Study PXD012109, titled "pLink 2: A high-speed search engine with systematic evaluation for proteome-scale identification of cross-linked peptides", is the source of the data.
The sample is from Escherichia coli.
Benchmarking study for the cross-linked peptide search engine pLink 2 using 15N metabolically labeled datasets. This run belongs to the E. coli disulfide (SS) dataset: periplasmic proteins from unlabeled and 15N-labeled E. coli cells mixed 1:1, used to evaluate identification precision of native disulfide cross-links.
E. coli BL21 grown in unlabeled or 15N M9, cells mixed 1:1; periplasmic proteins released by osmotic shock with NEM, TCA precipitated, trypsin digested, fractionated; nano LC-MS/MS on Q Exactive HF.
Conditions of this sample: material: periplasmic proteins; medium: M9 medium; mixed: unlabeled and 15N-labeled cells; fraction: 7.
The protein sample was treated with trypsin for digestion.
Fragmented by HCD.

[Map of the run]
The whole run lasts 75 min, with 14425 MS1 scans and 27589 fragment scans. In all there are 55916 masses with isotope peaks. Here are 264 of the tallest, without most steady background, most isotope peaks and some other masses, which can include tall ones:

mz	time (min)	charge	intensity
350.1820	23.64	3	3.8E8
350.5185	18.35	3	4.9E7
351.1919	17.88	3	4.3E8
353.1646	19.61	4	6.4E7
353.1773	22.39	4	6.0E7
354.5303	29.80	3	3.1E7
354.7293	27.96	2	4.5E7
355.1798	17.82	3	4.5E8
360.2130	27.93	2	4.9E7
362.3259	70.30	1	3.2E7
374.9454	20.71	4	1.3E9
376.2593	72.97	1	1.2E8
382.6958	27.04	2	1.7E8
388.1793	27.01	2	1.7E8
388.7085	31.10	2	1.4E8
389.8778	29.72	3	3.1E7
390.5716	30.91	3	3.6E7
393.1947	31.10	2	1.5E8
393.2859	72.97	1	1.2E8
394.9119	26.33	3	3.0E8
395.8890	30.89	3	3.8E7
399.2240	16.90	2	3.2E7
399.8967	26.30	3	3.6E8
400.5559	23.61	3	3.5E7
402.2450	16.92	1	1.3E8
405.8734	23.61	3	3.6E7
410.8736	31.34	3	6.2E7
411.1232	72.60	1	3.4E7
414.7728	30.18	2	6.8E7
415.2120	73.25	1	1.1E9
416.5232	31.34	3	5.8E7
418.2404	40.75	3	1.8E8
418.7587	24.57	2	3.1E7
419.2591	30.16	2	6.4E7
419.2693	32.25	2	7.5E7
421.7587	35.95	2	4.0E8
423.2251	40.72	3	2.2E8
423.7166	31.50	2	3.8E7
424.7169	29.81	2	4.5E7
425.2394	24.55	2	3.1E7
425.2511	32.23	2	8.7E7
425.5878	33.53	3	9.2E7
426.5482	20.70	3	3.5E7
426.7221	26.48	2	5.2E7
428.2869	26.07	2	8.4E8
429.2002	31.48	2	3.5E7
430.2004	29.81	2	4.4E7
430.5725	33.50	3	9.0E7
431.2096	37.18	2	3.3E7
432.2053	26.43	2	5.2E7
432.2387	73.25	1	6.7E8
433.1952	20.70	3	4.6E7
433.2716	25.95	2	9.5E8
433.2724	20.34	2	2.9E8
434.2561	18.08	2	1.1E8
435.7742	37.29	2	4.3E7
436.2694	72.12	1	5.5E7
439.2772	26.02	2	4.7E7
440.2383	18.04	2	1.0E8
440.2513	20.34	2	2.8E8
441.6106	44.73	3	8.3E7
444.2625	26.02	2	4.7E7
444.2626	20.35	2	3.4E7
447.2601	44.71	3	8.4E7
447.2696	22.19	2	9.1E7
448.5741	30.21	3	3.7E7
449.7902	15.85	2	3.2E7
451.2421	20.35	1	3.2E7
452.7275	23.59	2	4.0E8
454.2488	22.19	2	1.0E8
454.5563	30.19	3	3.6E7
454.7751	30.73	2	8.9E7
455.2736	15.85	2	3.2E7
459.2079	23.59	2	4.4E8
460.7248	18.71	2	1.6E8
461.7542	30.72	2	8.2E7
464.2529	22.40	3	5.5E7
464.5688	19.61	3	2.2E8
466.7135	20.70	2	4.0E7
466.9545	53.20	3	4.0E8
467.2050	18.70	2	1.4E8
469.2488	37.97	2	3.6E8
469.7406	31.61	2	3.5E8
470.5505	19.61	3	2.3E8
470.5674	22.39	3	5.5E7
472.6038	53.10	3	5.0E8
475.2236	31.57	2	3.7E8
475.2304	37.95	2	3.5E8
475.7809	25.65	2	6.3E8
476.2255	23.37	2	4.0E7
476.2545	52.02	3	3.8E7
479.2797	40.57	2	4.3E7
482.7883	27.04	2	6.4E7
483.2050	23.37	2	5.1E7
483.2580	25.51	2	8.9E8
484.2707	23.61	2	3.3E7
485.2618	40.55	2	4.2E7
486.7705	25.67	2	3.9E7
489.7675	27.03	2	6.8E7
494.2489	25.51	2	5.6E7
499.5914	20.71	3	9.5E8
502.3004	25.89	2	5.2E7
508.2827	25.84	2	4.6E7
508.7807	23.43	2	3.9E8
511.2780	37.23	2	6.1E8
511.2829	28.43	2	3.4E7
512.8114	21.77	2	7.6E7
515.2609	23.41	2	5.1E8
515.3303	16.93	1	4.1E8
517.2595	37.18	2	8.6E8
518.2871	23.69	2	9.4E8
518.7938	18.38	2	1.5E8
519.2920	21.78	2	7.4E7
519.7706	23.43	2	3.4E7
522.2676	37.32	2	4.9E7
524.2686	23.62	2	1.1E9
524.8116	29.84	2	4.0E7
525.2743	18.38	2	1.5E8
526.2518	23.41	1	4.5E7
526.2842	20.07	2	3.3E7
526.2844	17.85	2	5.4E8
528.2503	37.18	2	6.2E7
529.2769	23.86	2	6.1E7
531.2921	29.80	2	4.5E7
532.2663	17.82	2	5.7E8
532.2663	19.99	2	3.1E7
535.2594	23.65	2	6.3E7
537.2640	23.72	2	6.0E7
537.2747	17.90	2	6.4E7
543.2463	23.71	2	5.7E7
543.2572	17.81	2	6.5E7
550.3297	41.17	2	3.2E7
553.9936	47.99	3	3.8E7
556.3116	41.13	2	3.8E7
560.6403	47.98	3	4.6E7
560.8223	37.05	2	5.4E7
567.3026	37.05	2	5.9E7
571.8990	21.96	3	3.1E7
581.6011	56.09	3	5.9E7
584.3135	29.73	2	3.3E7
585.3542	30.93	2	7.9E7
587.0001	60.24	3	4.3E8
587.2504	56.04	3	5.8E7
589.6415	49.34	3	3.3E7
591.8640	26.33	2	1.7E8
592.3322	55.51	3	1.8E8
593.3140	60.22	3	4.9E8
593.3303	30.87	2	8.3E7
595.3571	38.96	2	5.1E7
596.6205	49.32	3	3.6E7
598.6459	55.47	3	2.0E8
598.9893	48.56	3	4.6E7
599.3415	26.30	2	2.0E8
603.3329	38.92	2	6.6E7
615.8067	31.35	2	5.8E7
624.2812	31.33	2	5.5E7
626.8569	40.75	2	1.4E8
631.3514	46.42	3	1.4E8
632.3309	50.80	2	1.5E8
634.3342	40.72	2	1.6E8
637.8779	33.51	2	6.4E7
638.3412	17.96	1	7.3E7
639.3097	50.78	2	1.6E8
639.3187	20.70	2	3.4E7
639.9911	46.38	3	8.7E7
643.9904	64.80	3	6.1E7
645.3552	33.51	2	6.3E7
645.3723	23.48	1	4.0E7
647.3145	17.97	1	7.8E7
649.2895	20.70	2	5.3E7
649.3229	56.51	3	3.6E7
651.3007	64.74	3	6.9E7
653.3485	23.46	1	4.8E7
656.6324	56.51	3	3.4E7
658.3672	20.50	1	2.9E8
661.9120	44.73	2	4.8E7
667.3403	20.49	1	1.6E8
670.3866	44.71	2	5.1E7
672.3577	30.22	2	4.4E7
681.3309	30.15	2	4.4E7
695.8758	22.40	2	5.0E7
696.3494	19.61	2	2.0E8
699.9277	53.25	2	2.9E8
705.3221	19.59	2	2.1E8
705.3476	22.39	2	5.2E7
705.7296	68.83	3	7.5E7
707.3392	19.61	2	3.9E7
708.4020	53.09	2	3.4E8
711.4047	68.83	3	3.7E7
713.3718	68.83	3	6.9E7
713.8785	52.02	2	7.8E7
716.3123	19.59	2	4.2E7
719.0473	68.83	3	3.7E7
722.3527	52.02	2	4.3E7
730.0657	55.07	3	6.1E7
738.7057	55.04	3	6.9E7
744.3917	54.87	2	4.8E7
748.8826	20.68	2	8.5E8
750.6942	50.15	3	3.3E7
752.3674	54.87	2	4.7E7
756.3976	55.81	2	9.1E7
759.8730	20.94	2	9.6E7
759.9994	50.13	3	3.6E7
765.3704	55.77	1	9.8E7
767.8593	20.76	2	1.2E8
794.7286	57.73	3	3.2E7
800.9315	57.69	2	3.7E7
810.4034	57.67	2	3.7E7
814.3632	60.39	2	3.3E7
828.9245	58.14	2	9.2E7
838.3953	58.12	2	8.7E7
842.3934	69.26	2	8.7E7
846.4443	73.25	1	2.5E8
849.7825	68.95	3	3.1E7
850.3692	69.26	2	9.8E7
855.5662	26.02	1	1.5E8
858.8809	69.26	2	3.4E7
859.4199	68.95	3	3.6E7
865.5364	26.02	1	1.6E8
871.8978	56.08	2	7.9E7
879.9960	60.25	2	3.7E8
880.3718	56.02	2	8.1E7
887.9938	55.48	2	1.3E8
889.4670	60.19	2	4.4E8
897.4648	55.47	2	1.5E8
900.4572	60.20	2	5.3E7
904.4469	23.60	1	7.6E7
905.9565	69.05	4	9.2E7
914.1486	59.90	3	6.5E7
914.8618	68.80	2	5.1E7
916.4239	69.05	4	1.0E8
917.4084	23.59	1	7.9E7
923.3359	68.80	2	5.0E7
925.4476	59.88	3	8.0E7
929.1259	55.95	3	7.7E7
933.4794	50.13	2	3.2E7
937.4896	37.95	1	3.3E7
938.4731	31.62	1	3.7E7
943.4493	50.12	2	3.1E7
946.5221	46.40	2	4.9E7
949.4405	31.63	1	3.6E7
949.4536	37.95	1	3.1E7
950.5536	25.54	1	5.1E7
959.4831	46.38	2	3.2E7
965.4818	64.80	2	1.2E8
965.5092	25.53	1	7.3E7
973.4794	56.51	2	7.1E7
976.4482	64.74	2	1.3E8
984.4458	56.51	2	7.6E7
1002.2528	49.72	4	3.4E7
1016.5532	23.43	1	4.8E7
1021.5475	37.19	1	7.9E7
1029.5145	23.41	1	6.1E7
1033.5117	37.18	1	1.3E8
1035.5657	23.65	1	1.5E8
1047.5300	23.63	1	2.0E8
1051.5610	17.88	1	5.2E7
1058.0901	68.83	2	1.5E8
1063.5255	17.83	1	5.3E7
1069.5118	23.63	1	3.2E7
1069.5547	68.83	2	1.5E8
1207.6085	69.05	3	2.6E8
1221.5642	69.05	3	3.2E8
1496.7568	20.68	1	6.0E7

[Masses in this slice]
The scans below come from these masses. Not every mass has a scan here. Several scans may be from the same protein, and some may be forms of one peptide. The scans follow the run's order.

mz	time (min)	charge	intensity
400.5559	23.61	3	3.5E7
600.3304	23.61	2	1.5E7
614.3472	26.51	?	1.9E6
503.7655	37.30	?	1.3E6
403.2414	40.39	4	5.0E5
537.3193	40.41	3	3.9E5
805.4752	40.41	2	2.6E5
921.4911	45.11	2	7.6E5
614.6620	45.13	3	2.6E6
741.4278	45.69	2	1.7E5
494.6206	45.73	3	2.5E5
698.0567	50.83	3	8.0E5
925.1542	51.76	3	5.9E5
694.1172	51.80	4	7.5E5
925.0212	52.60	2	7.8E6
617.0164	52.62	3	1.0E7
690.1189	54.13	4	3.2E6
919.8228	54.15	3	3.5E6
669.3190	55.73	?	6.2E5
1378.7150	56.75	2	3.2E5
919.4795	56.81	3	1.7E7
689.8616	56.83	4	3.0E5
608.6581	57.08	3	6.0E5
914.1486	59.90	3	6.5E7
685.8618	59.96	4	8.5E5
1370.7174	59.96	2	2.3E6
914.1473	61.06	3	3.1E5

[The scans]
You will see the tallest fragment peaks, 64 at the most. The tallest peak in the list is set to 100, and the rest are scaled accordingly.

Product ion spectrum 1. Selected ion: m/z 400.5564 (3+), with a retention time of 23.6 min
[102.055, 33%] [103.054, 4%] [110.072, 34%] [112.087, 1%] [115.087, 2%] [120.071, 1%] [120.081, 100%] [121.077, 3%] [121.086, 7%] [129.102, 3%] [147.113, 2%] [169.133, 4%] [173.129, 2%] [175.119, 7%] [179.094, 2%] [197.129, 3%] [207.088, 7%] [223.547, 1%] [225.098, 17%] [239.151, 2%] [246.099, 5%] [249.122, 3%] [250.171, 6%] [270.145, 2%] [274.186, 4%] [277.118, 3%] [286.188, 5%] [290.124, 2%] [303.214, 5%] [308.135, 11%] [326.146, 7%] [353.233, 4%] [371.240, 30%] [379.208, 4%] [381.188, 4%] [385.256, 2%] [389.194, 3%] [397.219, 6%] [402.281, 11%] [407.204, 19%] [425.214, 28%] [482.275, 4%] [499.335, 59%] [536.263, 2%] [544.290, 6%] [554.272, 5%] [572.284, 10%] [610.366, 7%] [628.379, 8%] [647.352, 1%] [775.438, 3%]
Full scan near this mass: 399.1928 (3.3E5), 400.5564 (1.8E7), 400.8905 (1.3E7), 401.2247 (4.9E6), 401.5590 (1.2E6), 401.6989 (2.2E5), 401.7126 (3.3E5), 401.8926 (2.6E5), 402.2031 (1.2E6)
Annotated peaks: immonium F = 120.081 | y4 = 499.335 | immonium H = 110.072 | immonium E = 102.055 | b4 = 425.214 | b4-H2O = 407.204 | b2 = 225.098 | b3-H2O = 308.135 | y3 = 402.281 | b5 = 572.284 | y5 = 628.379 | b3 = 326.146 | b2-H2O = 207.088 | y5-H2O = 610.366 | immonium F isotope = 121.086 | a4 = 397.219 | y4++ = 250.171 | a5 = 544.290 | b5-H2O = 554.272 | y2 = 303.214 | y2-NH3 = 286.188 | int(PV-CO) = 169.133 | int(EPVR) = 482.275 | int(PVR) = 353.233 | int(FE-CO) = 249.122 | int(PV) = 197.129 | y1-H2O = 129.102 | int(FE) = 277.118 | y3-NH3 = 385.256 | y1 = 147.113 | immonium R-NH3 = 112.087
Match: HSTVFEPVRK (confidence 99%)

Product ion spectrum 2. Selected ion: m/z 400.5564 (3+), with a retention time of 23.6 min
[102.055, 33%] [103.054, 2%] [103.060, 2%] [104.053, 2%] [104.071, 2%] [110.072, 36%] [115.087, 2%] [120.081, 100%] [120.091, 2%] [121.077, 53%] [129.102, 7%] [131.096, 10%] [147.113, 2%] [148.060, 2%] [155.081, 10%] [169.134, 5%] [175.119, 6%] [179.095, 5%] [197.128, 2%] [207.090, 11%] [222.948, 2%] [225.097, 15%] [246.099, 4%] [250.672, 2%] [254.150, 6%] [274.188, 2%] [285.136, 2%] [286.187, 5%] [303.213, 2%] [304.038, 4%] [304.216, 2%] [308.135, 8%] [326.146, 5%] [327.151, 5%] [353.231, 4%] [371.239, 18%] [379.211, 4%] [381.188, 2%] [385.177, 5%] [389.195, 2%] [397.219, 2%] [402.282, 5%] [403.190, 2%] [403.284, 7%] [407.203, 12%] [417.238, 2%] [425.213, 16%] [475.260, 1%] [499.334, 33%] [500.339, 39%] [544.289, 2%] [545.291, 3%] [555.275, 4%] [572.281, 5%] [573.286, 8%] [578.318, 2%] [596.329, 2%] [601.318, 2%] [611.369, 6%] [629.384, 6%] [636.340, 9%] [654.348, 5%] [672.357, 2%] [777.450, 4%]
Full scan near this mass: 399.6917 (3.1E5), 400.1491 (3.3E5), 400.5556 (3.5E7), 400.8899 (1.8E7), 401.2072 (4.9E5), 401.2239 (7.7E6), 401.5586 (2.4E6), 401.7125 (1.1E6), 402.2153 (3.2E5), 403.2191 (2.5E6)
The same precursor as scan 1 and at about the same time. The peaks in common include scan 1's b2, b3, b4, b5, y1, y2, y3 and y4.
Annotated peaks: immonium F = 120.081 | immonium H = 110.072 | immonium E = 102.055 | y4 = 499.334 | b4 = 425.213 | b2 = 225.097 | b4-H2O = 407.203 | b2-H2O = 207.090 | b3-H2O = 308.135 | y1-H2O = 129.102 | int(PV-CO) = 169.134 | b3 = 326.146 | y3 = 402.282 | y2-NH3 = 286.187 | b5 = 572.281 | int(PVR) = 353.231 | a5 = 544.289 | y1 = 147.113 | a4 = 397.219 | int(PV) = 197.128 | immonium E isotope = 103.060 | y2 = 303.213
Match: HSTVFEPVRK (confidence 99%)

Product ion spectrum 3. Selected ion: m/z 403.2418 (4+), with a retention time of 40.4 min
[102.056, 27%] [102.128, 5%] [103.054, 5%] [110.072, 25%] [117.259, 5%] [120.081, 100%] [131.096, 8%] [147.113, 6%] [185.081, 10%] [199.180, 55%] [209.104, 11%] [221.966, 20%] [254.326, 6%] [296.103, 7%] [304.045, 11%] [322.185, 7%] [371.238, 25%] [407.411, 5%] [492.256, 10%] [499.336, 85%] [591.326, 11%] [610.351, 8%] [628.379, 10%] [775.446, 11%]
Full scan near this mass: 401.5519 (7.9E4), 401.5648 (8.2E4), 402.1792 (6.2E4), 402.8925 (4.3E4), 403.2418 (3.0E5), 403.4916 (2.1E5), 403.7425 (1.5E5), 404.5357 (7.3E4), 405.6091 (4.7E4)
Against scan 1, the neutral mass is about 410.29 Da heavier. The peaks in common include that scan's y1, y4 and y5.
Annotated peaks: immonium F = 120.081 | y4 = 499.336 | a2 = 199.180 | immonium E = 102.056 | immonium H = 110.072 | y6 = 775.446 | int(AH) = 209.104 | y10-H2O++ = 591.326 | y5 = 628.379 | int(IAH) = 322.185 | y1 = 147.113
Match: LIIAHSTVFEPVRK (confidence 85%)

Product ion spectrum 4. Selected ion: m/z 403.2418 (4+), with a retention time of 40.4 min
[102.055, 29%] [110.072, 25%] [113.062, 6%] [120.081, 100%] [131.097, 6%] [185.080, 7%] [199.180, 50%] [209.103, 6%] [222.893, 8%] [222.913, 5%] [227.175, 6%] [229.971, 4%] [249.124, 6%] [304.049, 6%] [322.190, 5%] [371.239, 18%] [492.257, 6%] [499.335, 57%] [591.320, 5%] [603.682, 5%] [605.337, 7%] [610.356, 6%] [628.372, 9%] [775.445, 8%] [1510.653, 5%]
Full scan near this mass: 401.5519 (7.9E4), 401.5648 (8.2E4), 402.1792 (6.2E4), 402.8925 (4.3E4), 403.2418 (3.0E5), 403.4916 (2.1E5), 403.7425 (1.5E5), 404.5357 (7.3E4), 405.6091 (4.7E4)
Same precursor as scan 3 and at about the same time. Shared peaks include scan 3's y4, y5 and y6.
Annotated peaks: immonium F = 120.081 | y4 = 499.335 | a2 = 199.180 | immonium E = 102.055 | immonium H = 110.072 | y5 = 628.372 | y6 = 775.445 | y5-H2O = 610.356 | b2 = 227.175 | int(AH) = 209.103 | y10-H2O++ = 591.320 | int(IAH) = 322.190
Match: LIIAHSTVFEPVRK (confidence 85%)

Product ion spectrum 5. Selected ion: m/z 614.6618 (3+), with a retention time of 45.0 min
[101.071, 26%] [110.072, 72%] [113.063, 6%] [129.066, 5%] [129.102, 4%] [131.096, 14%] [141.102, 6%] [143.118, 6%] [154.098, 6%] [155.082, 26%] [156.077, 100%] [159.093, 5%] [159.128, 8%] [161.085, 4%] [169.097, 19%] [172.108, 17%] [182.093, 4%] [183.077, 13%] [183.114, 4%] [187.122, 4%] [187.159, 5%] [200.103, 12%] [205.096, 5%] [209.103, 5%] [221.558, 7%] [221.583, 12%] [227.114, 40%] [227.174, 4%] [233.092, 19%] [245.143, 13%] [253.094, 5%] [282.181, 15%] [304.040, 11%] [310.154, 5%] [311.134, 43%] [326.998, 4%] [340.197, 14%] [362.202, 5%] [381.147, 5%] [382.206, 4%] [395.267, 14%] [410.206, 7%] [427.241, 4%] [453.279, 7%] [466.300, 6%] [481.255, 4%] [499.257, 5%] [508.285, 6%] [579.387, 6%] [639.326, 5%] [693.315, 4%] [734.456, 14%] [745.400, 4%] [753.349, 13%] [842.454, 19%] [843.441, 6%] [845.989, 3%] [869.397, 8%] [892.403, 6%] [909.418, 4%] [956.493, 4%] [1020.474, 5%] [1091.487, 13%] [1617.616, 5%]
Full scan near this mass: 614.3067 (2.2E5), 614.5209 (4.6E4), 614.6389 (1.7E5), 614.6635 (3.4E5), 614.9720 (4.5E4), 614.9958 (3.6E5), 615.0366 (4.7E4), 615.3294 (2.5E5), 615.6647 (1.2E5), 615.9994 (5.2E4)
Annotated peaks: y1 = 156.077 | immonium H = 110.072 | b3-NH3 = 311.134 | y2 = 227.114 | a1 = 101.071 | int(AP) = 169.097 | a2 = 172.108 | int(PAL) = 282.181 | y3 = 340.197 | y7 = 734.456 | int(PALI) = 395.267 | b10-NH3 = 1091.487 | b2-NH3 = 183.077 | b2 = 200.103 | b4-NH3 = 410.206 | y4 = 453.279 | int(AP-CO) = 141.102 | b5-H2O = 508.285 | int(PALIIA) = 579.387 | b8-NH3 = 892.403 | b6-H2O = 639.326 | y2-H2O = 209.103 | int(HD) = 253.094 | b3-H2O = 310.154 | b2-H2O = 182.093 | int(LI) = 227.174 | b8 = 909.418
Match: QAQVVMHDQAPALIIAH (confidence 90%)

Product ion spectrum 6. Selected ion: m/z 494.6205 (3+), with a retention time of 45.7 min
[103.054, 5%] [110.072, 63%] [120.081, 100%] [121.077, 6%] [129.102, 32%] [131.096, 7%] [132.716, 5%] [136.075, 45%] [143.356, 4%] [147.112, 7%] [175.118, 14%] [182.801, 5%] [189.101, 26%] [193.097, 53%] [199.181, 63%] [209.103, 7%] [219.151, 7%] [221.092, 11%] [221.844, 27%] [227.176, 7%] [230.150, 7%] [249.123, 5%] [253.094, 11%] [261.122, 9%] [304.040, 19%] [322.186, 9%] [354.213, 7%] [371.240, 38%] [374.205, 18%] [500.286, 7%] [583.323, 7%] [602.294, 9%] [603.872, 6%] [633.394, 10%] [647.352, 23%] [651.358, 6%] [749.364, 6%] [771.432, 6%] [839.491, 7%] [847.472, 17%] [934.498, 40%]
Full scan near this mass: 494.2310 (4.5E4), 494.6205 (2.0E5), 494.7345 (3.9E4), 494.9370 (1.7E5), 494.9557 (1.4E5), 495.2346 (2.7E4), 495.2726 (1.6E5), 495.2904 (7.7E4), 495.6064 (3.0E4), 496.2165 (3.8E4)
Compared with scan 3, the neutral mass is about 128.10 Da lighter. Shifted by that mass: scan 3's y4 to 371.240 (y3 here), y5 to 500.286 (y4 here), y6 to 647.352 (y5 here).
Annotated peaks: immonium F = 120.081 | a2 = 199.181 | immonium H = 110.072 | y8 = 934.498 | y3 = 371.240 | y5 = 647.352 | y7 = 847.472 | y1 = 175.118 | int(IAH) = 322.186 | b2 = 227.176 | y3-NH3 = 354.213 | int(AH) = 209.103 | y4 = 500.286
Match: LIIAHSTVFEPVR (confidence 99%)

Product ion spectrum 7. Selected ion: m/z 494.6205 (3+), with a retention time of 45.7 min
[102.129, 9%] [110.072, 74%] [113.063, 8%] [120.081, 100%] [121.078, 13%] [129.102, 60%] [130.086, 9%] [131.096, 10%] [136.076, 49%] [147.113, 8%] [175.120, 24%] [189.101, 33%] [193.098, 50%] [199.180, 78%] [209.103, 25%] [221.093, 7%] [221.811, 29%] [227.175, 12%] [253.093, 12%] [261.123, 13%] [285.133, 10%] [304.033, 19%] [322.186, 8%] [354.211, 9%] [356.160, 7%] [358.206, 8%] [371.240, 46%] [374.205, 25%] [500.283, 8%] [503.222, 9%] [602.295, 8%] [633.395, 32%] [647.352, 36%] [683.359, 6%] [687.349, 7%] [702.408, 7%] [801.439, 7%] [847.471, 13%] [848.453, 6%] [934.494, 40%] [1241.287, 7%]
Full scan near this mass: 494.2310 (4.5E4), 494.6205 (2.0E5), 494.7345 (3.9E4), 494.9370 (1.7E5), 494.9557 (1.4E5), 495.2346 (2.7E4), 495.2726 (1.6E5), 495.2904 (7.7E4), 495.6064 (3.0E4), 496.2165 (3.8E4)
The same precursor as scan 6 and at about the same time. Shared peaks include that scan's b2, y1, y3, y4, y5, y7 and y8.
Annotated peaks: immonium F = 120.081 | a2 = 199.180 | immonium H = 110.072 | y3 = 371.240 | y8 = 934.494 | y5 = 647.352 | int(AH) = 209.103 | y1 = 175.120 | y7 = 847.471 | b2 = 227.175 | y3-NH3 = 354.211 | y4 = 500.283 | int(IAH) = 322.186
Match: LIIAHSTVFEPVR (confidence 99%)

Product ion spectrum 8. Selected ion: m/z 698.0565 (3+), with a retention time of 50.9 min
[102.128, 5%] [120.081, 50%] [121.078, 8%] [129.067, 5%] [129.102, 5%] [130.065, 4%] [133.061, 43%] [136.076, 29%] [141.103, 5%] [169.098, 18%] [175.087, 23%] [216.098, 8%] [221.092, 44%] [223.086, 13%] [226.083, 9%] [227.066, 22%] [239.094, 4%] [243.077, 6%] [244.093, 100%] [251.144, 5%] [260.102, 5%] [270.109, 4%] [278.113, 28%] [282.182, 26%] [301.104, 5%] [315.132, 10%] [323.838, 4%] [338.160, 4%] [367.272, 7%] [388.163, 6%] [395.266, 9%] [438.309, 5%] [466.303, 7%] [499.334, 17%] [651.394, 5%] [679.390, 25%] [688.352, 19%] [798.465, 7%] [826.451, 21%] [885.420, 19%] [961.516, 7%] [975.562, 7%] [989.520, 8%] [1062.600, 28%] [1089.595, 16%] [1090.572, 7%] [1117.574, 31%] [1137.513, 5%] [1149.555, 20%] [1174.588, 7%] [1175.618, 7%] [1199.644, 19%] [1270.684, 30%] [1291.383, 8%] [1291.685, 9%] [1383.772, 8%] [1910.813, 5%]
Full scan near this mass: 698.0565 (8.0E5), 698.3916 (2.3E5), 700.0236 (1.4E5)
Annotated peaks: b2 = 244.093 | immonium F = 120.081 | y11 = 1270.684 | y9 = 1062.600 | int(PAL) = 282.182 | b2-NH3 = 227.066 | y10 = 1199.644 | y4 = 499.334 | b3 = 315.132 | int(PALI) = 395.266 | b2-H2O = 226.083 | y12 = 1383.772 | a2 = 216.098 | y8 = 975.562 | y1-H2O = 129.102
Match: DQAPALIIAHSTVFEPVRK (confidence 90%)

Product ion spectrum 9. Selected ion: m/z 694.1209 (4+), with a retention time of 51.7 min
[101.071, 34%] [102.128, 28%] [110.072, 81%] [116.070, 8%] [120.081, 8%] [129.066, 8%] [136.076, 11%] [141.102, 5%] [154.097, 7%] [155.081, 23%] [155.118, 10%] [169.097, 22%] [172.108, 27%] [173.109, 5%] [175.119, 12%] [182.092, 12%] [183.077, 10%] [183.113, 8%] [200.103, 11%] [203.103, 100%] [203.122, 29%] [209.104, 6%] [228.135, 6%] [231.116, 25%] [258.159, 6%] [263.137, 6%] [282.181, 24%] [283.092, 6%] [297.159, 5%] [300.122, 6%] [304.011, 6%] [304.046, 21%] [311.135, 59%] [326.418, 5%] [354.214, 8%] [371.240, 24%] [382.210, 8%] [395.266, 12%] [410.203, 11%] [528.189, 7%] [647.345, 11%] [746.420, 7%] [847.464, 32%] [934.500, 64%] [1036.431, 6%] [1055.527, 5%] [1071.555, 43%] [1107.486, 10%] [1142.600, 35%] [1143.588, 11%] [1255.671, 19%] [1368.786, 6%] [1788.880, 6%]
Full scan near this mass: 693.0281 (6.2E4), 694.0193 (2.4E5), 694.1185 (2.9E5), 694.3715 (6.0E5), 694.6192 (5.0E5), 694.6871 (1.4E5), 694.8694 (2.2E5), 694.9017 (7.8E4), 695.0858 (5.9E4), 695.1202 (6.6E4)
Relative to scan 6, this peptide measures about 1291.61 Da heavier. Shared peaks include that scan's y1, y3, y5, y7 and y8.
Annotated peaks: immonium H = 110.072 | y8 = 934.500 | b3-NH3 = 311.135 | y9 = 1071.555 | y10 = 1142.600 | a1 = 101.071 | y7 = 847.464 | a2 = 172.108 | int(PAL) = 282.181 | y3 = 371.240 | int(AP) = 169.097 | y11 = 1255.671 | b2-H2O = 182.092 | int(PALI) = 395.266 | y1 = 175.119 | b4-NH3 = 410.203 | y5 = 647.345 | b2 = 200.103 | b10-NH3 = 1107.486 | b2-NH3 = 183.077 | immonium F = 120.081 | y3-NH3 = 354.214 | y6 = 746.420 | int(M[+15.9949]HDQ) = 528.189 | int(AH) = 209.104 | int(QV) = 228.135 | b20-NH3++ = 1055.527 | int(AP-CO) = 141.102
Match: QAQVVM[+15.9949]HDQAPALIIAHSTVFEPVR (confidence 90%)

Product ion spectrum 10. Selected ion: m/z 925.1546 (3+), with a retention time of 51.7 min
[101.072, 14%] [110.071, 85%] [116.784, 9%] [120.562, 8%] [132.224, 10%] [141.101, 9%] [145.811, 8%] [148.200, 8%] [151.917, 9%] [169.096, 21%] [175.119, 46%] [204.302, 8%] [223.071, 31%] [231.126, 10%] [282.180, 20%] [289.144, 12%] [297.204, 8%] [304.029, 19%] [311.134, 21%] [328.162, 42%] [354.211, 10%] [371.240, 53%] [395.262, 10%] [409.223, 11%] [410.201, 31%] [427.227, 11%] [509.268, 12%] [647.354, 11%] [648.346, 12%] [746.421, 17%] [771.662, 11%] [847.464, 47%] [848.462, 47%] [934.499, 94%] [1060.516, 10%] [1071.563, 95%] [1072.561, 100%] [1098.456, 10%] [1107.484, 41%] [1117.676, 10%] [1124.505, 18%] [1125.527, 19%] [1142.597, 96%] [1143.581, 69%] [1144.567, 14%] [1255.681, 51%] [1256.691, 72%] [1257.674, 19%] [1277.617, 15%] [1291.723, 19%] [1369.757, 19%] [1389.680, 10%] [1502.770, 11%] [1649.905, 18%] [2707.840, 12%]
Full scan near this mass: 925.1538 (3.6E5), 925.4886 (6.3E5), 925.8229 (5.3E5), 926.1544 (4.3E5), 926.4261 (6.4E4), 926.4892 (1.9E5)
Same neutral mass as scan 9, at another charge and at about the same time. Recurring here: scan 9's y3, y5, y6, y7, y8, y9, y10 and y11.
Annotated peaks: y9 isotope = 1072.561 | y10 = 1142.597 | y9 = 1071.563 | y8 = 934.499 | immonium H = 110.071 | y11 isotope = 1256.691 | y3 = 371.240 | y11 = 1255.681 | y7 isotope = 848.462 | y7 = 847.464 | y1 = 175.119 | b3 = 328.162 | b10-NH3 = 1107.484 | b4-NH3 = 410.201 | b3-NH3 = 311.134 | int(AP) = 169.096 | int(PAL) = 282.180 | b10 = 1124.505 | y6 = 746.421 | a1 = 101.072 | b5-NH3 = 509.268 | b4 = 427.227 | b4-H2O = 409.223 | y5 = 647.354 | b10-CH4SO = 1060.516 | int(PALI) = 395.262 | y3-NH3 = 354.211 | int(AP-CO) = 141.101
Match: QAQVVM[+15.9949]HDQAPALIIAHSTVFEPVR (confidence 98%)

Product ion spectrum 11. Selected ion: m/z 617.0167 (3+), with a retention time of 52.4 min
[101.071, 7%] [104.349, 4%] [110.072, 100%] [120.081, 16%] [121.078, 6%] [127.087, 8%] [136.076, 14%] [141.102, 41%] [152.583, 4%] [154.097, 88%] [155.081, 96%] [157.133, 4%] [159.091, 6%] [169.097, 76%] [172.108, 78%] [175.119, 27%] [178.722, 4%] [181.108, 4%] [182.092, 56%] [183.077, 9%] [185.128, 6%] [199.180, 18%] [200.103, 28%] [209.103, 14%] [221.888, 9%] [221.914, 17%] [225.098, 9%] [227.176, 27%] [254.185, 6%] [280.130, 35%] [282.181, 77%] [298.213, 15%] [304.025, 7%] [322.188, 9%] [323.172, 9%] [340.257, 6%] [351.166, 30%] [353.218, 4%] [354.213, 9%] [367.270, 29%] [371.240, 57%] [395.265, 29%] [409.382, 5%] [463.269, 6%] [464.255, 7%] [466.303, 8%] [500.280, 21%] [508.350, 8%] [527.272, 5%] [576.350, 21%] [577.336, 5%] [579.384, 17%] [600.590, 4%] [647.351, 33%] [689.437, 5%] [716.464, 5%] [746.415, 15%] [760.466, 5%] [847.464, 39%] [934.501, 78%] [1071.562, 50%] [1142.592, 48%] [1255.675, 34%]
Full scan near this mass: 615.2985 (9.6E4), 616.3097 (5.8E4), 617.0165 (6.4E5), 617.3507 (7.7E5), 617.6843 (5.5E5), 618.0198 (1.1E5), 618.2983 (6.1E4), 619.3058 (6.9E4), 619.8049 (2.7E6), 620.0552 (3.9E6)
Against scan 6, the neutral mass is about 367.19 Da heavier. The peaks in common include scan 6's y1, y3, y4, y5, y7 and y8.
Annotated peaks: immonium H = 110.072 | a2 = 172.108 | y8 = 934.501 | int(PAL) = 282.181 | int(AP) = 169.097 | y3 = 371.240 | b2-H2O = 182.092 | y9 = 1071.562 | y10 = 1142.592 | int(AP-CO) = 141.102 | y7 = 847.464 | b3-NH3 = 280.130 | y11 = 1255.675 | y5 = 647.351 | b4-NH3 = 351.166 | int(PALI) = 395.265 | b2 = 200.103 | int(LI) = 227.176 | y1 = 175.119 | b6-H2O = 576.350 | y4 = 500.280 | int(LI-CO) = 199.180 | int(PALIIA) = 579.384 | immonium F = 120.081 | y6 = 746.415 | int(ALI) = 298.213 | int(AH) = 209.103 | y3-NH3 = 354.213 | int(HS) = 225.098 | int(IAH) = 322.188 | b2-NH3 = 183.077 | int(PALII) = 508.350 | a1 = 101.071 | b5-H2O = 463.269 | int(AL) = 185.128 | int(LII) = 340.257 | b8-H2O = 760.466 | y9-H2O++ = 527.272 | b6-NH3 = 577.336 | b7-H2O = 689.437 | int(APAL) = 353.218 | int(AH-CO) = 181.108 | int(AL-CO) = 157.133
Match: QAPALIIAHSTVFEPVR (confidence 99%)

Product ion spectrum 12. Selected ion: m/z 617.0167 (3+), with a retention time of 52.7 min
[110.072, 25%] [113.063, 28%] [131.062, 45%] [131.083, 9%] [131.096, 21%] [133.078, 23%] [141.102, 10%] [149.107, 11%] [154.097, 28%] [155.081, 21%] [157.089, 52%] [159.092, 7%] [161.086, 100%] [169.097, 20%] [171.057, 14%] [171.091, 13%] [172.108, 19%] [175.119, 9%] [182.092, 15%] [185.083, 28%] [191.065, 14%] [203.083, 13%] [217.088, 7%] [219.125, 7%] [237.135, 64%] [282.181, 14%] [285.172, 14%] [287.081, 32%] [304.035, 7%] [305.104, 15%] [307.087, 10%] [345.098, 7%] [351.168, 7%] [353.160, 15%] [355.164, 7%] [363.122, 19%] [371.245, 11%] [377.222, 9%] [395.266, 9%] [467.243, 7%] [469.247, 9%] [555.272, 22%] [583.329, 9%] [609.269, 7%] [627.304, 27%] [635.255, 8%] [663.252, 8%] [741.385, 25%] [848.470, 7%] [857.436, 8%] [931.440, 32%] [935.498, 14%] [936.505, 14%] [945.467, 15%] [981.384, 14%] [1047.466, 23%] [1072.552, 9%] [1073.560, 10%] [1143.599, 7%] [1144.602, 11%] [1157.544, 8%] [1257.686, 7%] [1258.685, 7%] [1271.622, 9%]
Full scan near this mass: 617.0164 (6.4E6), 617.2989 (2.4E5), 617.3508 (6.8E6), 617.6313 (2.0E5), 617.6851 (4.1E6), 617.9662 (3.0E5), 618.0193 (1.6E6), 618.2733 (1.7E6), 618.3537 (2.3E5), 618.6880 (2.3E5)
Annotated peaks: -
Match: not identified

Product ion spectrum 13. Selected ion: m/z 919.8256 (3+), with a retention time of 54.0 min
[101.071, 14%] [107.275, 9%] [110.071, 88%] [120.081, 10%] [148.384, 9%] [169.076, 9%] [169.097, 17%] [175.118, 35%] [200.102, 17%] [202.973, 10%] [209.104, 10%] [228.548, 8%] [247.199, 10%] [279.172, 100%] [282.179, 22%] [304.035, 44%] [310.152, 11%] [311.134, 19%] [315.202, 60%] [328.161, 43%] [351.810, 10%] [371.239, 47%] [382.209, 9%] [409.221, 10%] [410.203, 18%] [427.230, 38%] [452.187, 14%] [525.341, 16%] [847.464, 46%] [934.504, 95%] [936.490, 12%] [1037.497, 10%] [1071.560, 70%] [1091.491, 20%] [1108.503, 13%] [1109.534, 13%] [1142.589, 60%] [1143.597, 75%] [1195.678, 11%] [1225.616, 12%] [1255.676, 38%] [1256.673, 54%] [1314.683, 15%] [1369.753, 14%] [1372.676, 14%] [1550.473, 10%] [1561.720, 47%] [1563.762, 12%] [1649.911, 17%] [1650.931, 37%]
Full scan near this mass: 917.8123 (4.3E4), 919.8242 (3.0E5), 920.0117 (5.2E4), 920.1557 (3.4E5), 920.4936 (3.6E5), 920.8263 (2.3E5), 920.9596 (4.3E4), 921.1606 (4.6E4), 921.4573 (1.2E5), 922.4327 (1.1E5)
Compared with scan 10, this peptide measures about 15.99 Da lighter. The peaks in common include that scan's b4, y1, y3, y7, y8, y9, y10 and y11. Shifted by that mass: that scan's b10 to 1108.503.
Annotated peaks: y8 = 934.504 | immonium H = 110.071 | y10 isotope = 1143.597 | y9 = 1071.560 | y10 = 1142.589 | y11 isotope = 1256.673 | y3 = 371.239 | y7 = 847.464 | b3 = 328.161 | y11 = 1255.676 | b4 = 427.230 | y1 = 175.118 | int(PAL) = 282.179 | b10-NH3 = 1091.491 | b3-NH3 = 311.134 | b4-NH3 = 410.203 | int(AP) = 169.097 | b2 = 200.102 | y15 = 1649.911 | int(HDQA) = 452.187 | b13-NH3 = 1372.676 | a1 = 101.071 | b10 = 1108.503 | b3-H2O = 310.152 | immonium F = 120.081 | b4-H2O = 409.221 | b9 = 1037.497 | int(AH) = 209.104
Match: QAQVVMHDQAPALIIAHSTVFEPVR (confidence 99%)

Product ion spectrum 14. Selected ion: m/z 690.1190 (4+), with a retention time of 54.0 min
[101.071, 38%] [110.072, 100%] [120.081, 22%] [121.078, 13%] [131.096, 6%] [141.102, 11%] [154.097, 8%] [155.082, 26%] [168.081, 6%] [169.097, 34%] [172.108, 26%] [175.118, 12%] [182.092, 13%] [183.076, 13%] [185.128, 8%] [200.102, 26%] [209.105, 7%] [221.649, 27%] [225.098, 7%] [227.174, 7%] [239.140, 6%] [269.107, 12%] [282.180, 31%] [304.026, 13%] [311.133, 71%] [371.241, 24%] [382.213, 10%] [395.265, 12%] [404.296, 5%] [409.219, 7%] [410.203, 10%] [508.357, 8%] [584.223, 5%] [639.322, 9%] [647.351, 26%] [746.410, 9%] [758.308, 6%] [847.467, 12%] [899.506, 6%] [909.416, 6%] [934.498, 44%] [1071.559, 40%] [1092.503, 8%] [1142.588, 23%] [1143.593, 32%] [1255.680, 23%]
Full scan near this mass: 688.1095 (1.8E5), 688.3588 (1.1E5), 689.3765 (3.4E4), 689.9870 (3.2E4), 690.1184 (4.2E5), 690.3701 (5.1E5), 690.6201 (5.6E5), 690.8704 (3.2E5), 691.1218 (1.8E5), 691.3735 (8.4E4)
Same neutral mass as scan 13, at another charge and at about the same time. Recurring here: that scan's b2, y1, y3, y7, y8, y9, y10 and y11.
Annotated peaks: immonium H = 110.072 | b3-NH3 = 311.133 | y8 = 934.498 | y9 = 1071.559 | a1 = 101.071 | int(AP) = 169.097 | y10 isotope = 1143.593 | int(PAL) = 282.180 | y5 = 647.351 | a2 = 172.108 | b2 = 200.102 | y3 = 371.241 | y10 = 1142.588 | y11 = 1255.680 | immonium F = 120.081 | b2-H2O = 182.092 | b2-NH3 = 183.076 | int(PALI) = 395.265 | y7 = 847.467 | y1 = 175.118 | int(MH) = 269.107 | int(AP-CO) = 141.102 | b4-NH3 = 410.203 | y6 = 746.410 | b6-H2O = 639.322 | int(AL) = 185.128 | int(LI) = 227.174 | b4-H2O = 409.219 | int(HS) = 225.098 | int(AH) = 209.105 | b8 = 909.416
Match: QAQVVMHDQAPALIIAHSTVFEPVR (confidence 90%)

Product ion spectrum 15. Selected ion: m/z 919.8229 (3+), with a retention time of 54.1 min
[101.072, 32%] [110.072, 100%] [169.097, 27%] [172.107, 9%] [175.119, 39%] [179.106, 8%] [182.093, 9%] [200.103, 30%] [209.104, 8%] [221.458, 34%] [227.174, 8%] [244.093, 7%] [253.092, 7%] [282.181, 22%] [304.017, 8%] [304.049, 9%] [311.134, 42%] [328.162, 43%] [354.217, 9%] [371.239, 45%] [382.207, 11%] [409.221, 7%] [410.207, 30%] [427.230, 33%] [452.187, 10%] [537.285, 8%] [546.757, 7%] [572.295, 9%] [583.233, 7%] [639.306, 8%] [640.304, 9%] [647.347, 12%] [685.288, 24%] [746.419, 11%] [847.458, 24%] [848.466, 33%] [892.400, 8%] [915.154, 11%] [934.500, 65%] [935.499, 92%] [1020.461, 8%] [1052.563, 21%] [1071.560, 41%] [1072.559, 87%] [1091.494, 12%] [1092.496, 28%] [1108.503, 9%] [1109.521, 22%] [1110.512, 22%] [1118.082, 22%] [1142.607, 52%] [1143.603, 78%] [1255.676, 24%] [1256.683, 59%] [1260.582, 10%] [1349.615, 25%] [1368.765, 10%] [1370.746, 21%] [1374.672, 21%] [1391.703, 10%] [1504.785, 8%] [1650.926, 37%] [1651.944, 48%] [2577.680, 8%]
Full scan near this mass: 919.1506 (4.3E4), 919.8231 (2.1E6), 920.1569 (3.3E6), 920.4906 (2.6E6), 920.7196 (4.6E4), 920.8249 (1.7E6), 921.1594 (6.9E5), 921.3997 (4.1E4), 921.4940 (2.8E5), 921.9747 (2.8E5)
Same neutral mass as scan 14, at another charge and at about the same time. Recurring here: scan 14's y3, y5, y6, y7, y8, y9, y10 and y11.
Annotated peaks: immonium H = 110.072 | y8 = 934.500 | y10 = 1142.607 | y3 = 371.239 | b3 = 328.162 | b3-NH3 = 311.134 | y9 = 1071.560 | y1 = 175.119 | b4 = 427.230 | a1 = 101.072 | b2 = 200.103 | b4-NH3 = 410.207 | int(AP) = 169.097 | y7 = 847.458 | y11 = 1255.676 | int(PAL) = 282.181 | b10-NH3 = 1091.494 | y5 = 647.347 | y6 = 746.419 | y12 = 1368.765 | int(HDQA) = 452.187 | y3-NH3 = 354.217 | a2 = 172.107 | b2-H2O = 182.093 | int(LI) = 227.174 | b9-NH3 = 1020.461 | b8-NH3 = 892.400 | int(AH) = 209.104 | b4-H2O = 409.221 | int(DQ) = 244.093 | int(HD) = 253.092
Match: QAQVVMHDQAPALIIAHSTVFEPVR (confidence 99%)

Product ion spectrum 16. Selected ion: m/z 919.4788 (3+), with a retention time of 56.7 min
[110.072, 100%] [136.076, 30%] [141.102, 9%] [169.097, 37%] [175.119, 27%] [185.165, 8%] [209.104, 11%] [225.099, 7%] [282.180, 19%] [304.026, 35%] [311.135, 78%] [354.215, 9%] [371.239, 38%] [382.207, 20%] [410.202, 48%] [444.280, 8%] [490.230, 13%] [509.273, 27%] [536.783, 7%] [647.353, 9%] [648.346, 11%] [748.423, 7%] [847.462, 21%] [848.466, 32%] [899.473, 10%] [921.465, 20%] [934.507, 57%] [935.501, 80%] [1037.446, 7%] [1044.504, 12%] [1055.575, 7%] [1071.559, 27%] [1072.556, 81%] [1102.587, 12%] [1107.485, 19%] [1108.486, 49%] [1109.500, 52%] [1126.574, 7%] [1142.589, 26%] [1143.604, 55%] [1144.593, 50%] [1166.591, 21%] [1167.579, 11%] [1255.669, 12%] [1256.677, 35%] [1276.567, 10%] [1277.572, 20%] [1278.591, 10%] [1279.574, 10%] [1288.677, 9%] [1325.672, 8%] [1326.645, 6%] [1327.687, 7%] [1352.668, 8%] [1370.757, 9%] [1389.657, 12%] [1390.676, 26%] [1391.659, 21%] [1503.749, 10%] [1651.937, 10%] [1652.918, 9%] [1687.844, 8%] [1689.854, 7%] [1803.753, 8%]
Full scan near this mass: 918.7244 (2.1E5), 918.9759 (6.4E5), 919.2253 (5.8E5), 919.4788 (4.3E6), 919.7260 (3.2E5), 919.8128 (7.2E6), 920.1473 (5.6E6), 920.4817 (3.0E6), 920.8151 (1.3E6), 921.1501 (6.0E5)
Against scan 10, the neutral mass is about 17.03 Da lighter. Recurring here: scan 10's y1, y3, y5, y7, y8, y9, y10 and y11. Shifted by that mass: that scan's b3 to 311.135, b4 to 410.202, b10 to 1107.485.
Annotated peaks: immonium H = 110.072 | b3 = 311.135 | y8 = 934.507 | b4 = 410.202 | y3 = 371.239 | y1 = 175.119 | b5 = 509.273 | y9 = 1071.559 | y10 = 1142.589 | y7 = 847.462 | a4 = 382.207 | b10 = 1107.485 | int(PAL) = 282.180 | y11 = 1255.669 | y3-NH3 = 354.215 | y5 = 647.353
Match: [-17.0265]-QAQVVM[+15.9949]HDQAPALIIAHSTVFEPVR (confidence 98%)

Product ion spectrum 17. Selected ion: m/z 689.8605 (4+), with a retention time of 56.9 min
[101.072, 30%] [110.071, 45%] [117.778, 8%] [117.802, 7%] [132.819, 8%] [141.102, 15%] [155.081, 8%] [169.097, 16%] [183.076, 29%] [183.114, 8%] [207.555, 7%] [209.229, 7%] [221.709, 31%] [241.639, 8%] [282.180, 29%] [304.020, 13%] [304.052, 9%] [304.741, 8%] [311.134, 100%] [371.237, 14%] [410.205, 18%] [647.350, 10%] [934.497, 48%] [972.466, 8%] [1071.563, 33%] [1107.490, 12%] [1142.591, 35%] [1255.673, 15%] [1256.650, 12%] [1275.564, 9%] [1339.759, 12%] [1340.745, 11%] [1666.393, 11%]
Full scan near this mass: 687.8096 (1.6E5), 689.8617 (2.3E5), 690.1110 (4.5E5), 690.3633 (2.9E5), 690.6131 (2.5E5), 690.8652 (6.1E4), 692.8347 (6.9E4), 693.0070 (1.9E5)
Same neutral mass as scan 16, in a different charge state and at about the same time. Recurring here: that scan's b4, b10, y3, y5, y8, y9, y10 and y11.
Annotated peaks: b3 = 311.134 | y8 = 934.497 | immonium H = 110.071 | y10 = 1142.591 | y9 = 1071.563 | immonium Q = 101.072 | b2 = 183.076 | int(PAL) = 282.180 | b4 = 410.205 | int(AP) = 169.097 | y11 = 1255.673 | int(AP-CO) = 141.102 | y3 = 371.237 | b10 = 1107.490 | y5 = 647.350 | b12 = 1275.564 | y4-H2O++ = 241.639 | a2 = 155.081
Match: [-17.0265]-QAQVVM[+15.9949]HDQAPALIIAHSTVFEPVR (confidence 90%)

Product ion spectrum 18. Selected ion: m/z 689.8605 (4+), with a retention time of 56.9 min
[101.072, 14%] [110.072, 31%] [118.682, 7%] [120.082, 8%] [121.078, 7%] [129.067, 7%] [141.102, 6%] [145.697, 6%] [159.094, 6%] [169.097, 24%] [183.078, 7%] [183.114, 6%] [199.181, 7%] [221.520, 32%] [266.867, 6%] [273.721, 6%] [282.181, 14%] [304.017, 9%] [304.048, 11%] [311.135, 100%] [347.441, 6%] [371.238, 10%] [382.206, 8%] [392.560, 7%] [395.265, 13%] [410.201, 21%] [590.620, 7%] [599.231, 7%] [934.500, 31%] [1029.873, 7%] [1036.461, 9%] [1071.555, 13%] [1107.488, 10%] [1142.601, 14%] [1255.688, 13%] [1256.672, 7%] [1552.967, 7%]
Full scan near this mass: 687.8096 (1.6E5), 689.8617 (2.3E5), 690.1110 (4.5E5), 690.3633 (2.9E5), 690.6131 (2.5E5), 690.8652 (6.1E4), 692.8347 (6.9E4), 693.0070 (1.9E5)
Same precursor as scan 17 and at about the same time. Recurring here: that scan's b3, b4, b10, y3, y8, y9, y10 and y11.
Annotated peaks: b3 = 311.135 | immonium H = 110.072 | y8 = 934.500 | int(AP) = 169.097 | b4 = 410.201 | int(PAL) = 282.181 | y10 = 1142.601 | immonium Q = 101.072 | y9 = 1071.555 | int(PALI) = 395.265 | y11 = 1255.688 | b10 = 1107.488 | y3 = 371.238 | b9 = 1036.461 | a4 = 382.206 | immonium F = 120.082 | b2 = 183.078 | int(AP-CO) = 141.102
Match: [-17.0265]-QAQVVM[+15.9949]HDQAPALIIAHSTVFEPVR (confidence 90%)

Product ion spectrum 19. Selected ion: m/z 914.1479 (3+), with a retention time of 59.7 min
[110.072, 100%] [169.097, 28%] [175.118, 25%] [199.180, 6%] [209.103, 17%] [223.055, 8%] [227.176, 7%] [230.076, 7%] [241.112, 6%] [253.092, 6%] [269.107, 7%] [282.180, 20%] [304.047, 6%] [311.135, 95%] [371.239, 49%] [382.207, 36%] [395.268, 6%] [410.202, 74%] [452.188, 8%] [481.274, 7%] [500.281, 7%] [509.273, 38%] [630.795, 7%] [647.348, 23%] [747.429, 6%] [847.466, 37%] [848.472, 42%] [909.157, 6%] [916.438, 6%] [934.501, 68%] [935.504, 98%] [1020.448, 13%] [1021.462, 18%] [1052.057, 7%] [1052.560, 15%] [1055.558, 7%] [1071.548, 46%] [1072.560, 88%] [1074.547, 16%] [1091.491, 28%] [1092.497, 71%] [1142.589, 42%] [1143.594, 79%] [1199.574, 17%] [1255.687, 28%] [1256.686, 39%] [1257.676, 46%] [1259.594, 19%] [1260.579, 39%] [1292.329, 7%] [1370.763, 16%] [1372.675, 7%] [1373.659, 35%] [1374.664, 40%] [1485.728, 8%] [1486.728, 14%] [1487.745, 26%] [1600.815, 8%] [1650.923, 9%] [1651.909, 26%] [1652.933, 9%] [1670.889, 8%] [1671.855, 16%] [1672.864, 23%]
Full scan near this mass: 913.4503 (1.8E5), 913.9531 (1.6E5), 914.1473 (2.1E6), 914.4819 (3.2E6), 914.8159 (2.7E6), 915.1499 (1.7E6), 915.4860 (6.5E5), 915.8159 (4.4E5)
Against scan 17, this peptide measures about 15.99 Da lighter. Shared peaks include that scan's b3, b4, y3, y5, y8, y9, y10 and y11. Shifted by that mass: that scan's b10 to 1091.491, b12 to 1259.594.
Annotated peaks: immonium H = 110.072 | b3 = 311.135 | b4 = 410.202 | y8 = 934.501 | y3 = 371.239 | y9 = 1071.548 | y10 = 1142.589 | y11 isotope = 1256.686 | b5 = 509.273 | y7 = 847.466 | a4 = 382.207 | b10 = 1091.491 | int(AP) = 169.097 | y11 = 1255.687 | y1 = 175.118 | y5 = 647.348 | int(PAL) = 282.180 | b12 = 1259.594 | int(AH) = 209.103 | b14 isotope = 1486.728 | b9 = 1020.448 | int(HDQA) = 452.188 | b14 = 1485.728 | y4 = 500.281 | b13 = 1372.675 | a5 = 481.274 | int(LI) = 227.176 | int(MH) = 269.107 | int(HD) = 253.092 | int(LI-CO) = 199.180 | int(MH-CO) = 241.112
Match: [-17.0265]-QAQVVMHDQAPALIIAHSTVFEPVR (confidence 99%)

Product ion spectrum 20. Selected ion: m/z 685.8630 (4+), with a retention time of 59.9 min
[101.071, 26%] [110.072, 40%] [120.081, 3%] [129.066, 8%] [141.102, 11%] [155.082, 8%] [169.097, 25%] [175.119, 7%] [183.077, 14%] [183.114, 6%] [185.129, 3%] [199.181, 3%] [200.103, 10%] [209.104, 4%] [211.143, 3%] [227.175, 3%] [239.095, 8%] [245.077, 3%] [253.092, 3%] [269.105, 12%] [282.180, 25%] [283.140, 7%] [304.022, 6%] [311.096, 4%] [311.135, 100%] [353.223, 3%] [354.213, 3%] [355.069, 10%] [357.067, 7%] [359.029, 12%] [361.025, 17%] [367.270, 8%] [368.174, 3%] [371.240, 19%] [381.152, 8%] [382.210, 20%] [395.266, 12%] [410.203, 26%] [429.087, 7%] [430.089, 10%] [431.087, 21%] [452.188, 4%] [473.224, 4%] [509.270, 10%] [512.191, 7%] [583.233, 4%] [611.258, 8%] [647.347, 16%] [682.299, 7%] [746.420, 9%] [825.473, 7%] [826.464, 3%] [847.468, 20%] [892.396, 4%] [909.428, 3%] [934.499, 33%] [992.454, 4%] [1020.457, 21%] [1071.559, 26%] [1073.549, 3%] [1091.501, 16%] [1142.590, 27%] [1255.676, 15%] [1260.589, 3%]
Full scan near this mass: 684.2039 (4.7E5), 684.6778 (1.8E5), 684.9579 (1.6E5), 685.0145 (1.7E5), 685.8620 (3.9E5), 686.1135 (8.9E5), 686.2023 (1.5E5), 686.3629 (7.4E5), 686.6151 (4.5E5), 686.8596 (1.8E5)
The same neutral mass as scan 19, at another charge and at about the same time. Recurring here: scan 19's y1, y3, y5, y7, y8, y9, y10 and y11.
Annotated peaks: b3 = 311.135 | immonium H = 110.072 | y8 = 934.499 | y10 = 1142.590 | y9 = 1071.559 | b4 = 410.203 | immonium Q = 101.071 | int(PAL) = 282.180 | int(AP) = 169.097 | b9 = 1020.457 | a4 = 382.210 | y7 = 847.468 | y3 = 371.240 | y5 = 647.347 | b10 = 1091.501 | y11 = 1255.676 | b2 = 183.077 | int(PALI) = 395.266 | int(MH) = 269.105 | int(AP-CO) = 141.102 | int(AQ) = 200.103 | b5 = 509.270 | y6 = 746.420 | a2 = 155.082 | int(HDQ) = 381.152 | y1 = 175.119 | int(MHDQ) = 512.191 | y15++ = 825.473 | a3 = 283.140 | int(HDQA) = 452.188 | b8 = 892.396 | int(AH) = 209.104 | int(HD) = 253.092 | int(LI) = 227.175 | int(LI-CO) = 199.181 | int(VMH) = 368.174 | y3-NH3 = 354.213 | int(AL) = 185.129 | immonium F = 120.081
Match: [-17.0265]-QAQVVMHDQAPALIIAHSTVFEPVR (confidence 99%)

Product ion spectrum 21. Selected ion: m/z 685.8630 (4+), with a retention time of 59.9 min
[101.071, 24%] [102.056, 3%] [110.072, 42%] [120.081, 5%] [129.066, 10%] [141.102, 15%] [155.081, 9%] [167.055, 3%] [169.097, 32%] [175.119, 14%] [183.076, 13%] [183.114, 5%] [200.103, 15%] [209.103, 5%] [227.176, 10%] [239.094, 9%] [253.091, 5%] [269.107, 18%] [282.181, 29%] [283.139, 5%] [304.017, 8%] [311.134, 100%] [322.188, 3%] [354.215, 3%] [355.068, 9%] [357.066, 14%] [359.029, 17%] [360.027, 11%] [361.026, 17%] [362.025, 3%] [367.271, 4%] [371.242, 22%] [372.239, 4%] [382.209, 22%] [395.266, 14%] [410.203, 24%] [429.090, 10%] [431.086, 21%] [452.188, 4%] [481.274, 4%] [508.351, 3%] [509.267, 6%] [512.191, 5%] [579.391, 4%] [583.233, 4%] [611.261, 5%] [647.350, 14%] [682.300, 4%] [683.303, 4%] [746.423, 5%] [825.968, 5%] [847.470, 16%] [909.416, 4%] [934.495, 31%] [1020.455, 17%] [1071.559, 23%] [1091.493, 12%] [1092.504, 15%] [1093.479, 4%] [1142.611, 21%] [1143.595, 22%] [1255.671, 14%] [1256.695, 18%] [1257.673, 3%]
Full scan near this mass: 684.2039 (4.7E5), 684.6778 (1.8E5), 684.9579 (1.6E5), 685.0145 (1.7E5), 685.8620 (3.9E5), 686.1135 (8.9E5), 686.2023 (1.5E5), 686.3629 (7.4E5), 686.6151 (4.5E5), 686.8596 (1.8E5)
The same precursor as scan 20 and at about the same time. The peaks in common include that scan's y1, y3, y5, y6, y7, y8, y9 and y11.
Annotated peaks: b3 = 311.134 | immonium H = 110.072 | int(AP) = 169.097 | y8 = 934.495 | int(PAL) = 282.181 | b4 = 410.203 | immonium Q = 101.071 | y9 = 1071.559 | a4 = 382.209 | y3 = 371.242 | int(MH) = 269.107 | b9 = 1020.455 | y7 = 847.470 | b10 isotope = 1092.504 | int(AQ) = 200.103 | int(AP-CO) = 141.102 | y5 = 647.350 | y11 = 1255.671 | y1 = 175.119 | int(PALI) = 395.266 | b2 = 183.076 | b10 = 1091.493 | int(LI) = 227.176 | a2 = 155.081 | b5 = 509.267 | int(MHDQ) = 512.191 | immonium F = 120.081 | a3 = 283.139 | y6 = 746.423 | int(HD) = 253.091 | int(AH) = 209.103 | int(HDQA) = 452.188 | a5 = 481.274 | immonium E = 102.056 | y3-NH3 = 354.215 | int(PALII) = 508.351 | int(IAH) = 322.188
Match: [-17.0265]-QAQVVMHDQAPALIIAHSTVFEPVR (confidence 99%)

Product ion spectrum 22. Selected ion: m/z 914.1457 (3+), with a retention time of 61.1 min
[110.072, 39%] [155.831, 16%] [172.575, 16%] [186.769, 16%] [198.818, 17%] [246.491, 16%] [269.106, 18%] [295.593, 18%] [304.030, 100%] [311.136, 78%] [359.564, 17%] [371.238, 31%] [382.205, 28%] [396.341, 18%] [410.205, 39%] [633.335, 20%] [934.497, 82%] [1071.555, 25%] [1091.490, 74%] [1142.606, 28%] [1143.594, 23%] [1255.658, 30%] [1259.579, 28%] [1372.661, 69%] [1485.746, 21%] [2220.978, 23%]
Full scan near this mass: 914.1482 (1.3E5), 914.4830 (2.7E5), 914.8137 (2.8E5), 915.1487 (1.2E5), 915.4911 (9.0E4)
The same precursor as scan 19. Shared peaks include that scan's b4, b10, b12, b13, b14, y3, y8 and y9.
Annotated peaks: y8 = 934.497 | b3 = 311.136 | b10 = 1091.490 | b13 = 1372.661 | immonium H = 110.072 | b4 = 410.205 | y3 = 371.238 | a4 = 382.205 | b12 = 1259.579 | y9 = 1071.555 | b14 = 1485.746 | int(MH) = 269.106
Match: [-17.0265]-QAQVVMHDQAPALIIAHSTVFEPVR (confidence 90%)

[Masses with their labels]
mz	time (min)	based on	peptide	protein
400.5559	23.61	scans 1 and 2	HSTVFEPVRK	dppA
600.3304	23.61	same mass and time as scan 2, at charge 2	HSTVFEPVRK	dppA
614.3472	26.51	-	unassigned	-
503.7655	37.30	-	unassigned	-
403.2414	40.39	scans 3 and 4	LIIAHSTVFEPVRK	dppA
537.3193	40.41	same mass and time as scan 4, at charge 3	LIIAHSTVFEPVRK	dppA
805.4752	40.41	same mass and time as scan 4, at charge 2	LIIAHSTVFEPVRK	dppA
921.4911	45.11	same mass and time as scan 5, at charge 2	QAQVVMHDQAPALIIAH	dppA
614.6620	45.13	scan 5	QAQVVMHDQAPALIIAH	dppA
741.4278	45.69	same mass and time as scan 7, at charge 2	LIIAHSTVFEPVR	dppA
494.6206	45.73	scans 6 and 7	LIIAHSTVFEPVR	dppA
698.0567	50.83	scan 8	DQAPALIIAHSTVFEPVRK	dppA
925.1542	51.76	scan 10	QAQVVM[+15.9949]HDQAPALIIAHSTVFEPVR	dppA
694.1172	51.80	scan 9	QAQVVM[+15.9949]HDQAPALIIAHSTVFEPVR	dppA
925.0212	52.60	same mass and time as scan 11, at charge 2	QAPALIIAHSTVFEPVR	dppA
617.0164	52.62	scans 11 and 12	QAPALIIAHSTVFEPVR	dppA
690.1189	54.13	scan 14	QAQVVMHDQAPALIIAHSTVFEPVR	dppA
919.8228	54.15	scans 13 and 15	QAQVVMHDQAPALIIAHSTVFEPVR	dppA
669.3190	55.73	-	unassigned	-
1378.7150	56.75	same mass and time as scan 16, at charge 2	[-17.0265]-QAQVVM[+15.9949]HDQAPALIIAHSTVFEPVR	dppA
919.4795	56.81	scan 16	[-17.0265]-QAQVVM[+15.9949]HDQAPALIIAHSTVFEPVR	dppA
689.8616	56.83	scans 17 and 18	[-17.0265]-QAQVVM[+15.9949]HDQAPALIIAHSTVFEPVR	dppA
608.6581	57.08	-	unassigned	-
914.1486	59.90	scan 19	[-17.0265]-QAQVVMHDQAPALIIAHSTVFEPVR	dppA
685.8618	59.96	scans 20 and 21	[-17.0265]-QAQVVMHDQAPALIIAHSTVFEPVR	dppA
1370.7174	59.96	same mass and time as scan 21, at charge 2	[-17.0265]-QAQVVMHDQAPALIIAHSTVFEPVR	dppA
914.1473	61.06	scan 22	[-17.0265]-QAQVVMHDQAPALIIAHSTVFEPVR	dppA

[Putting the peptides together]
- Scans 1, 2, 3, 4, 5, 6, 7, 8, 9, 10, 11, 13, 14, 15, 16, 17, 18, 19, 20, 21 and 22: 7 peptides of Dipeptide-binding protein (dppA, P23847). These scans cover residues 489-514 of its 535 residues.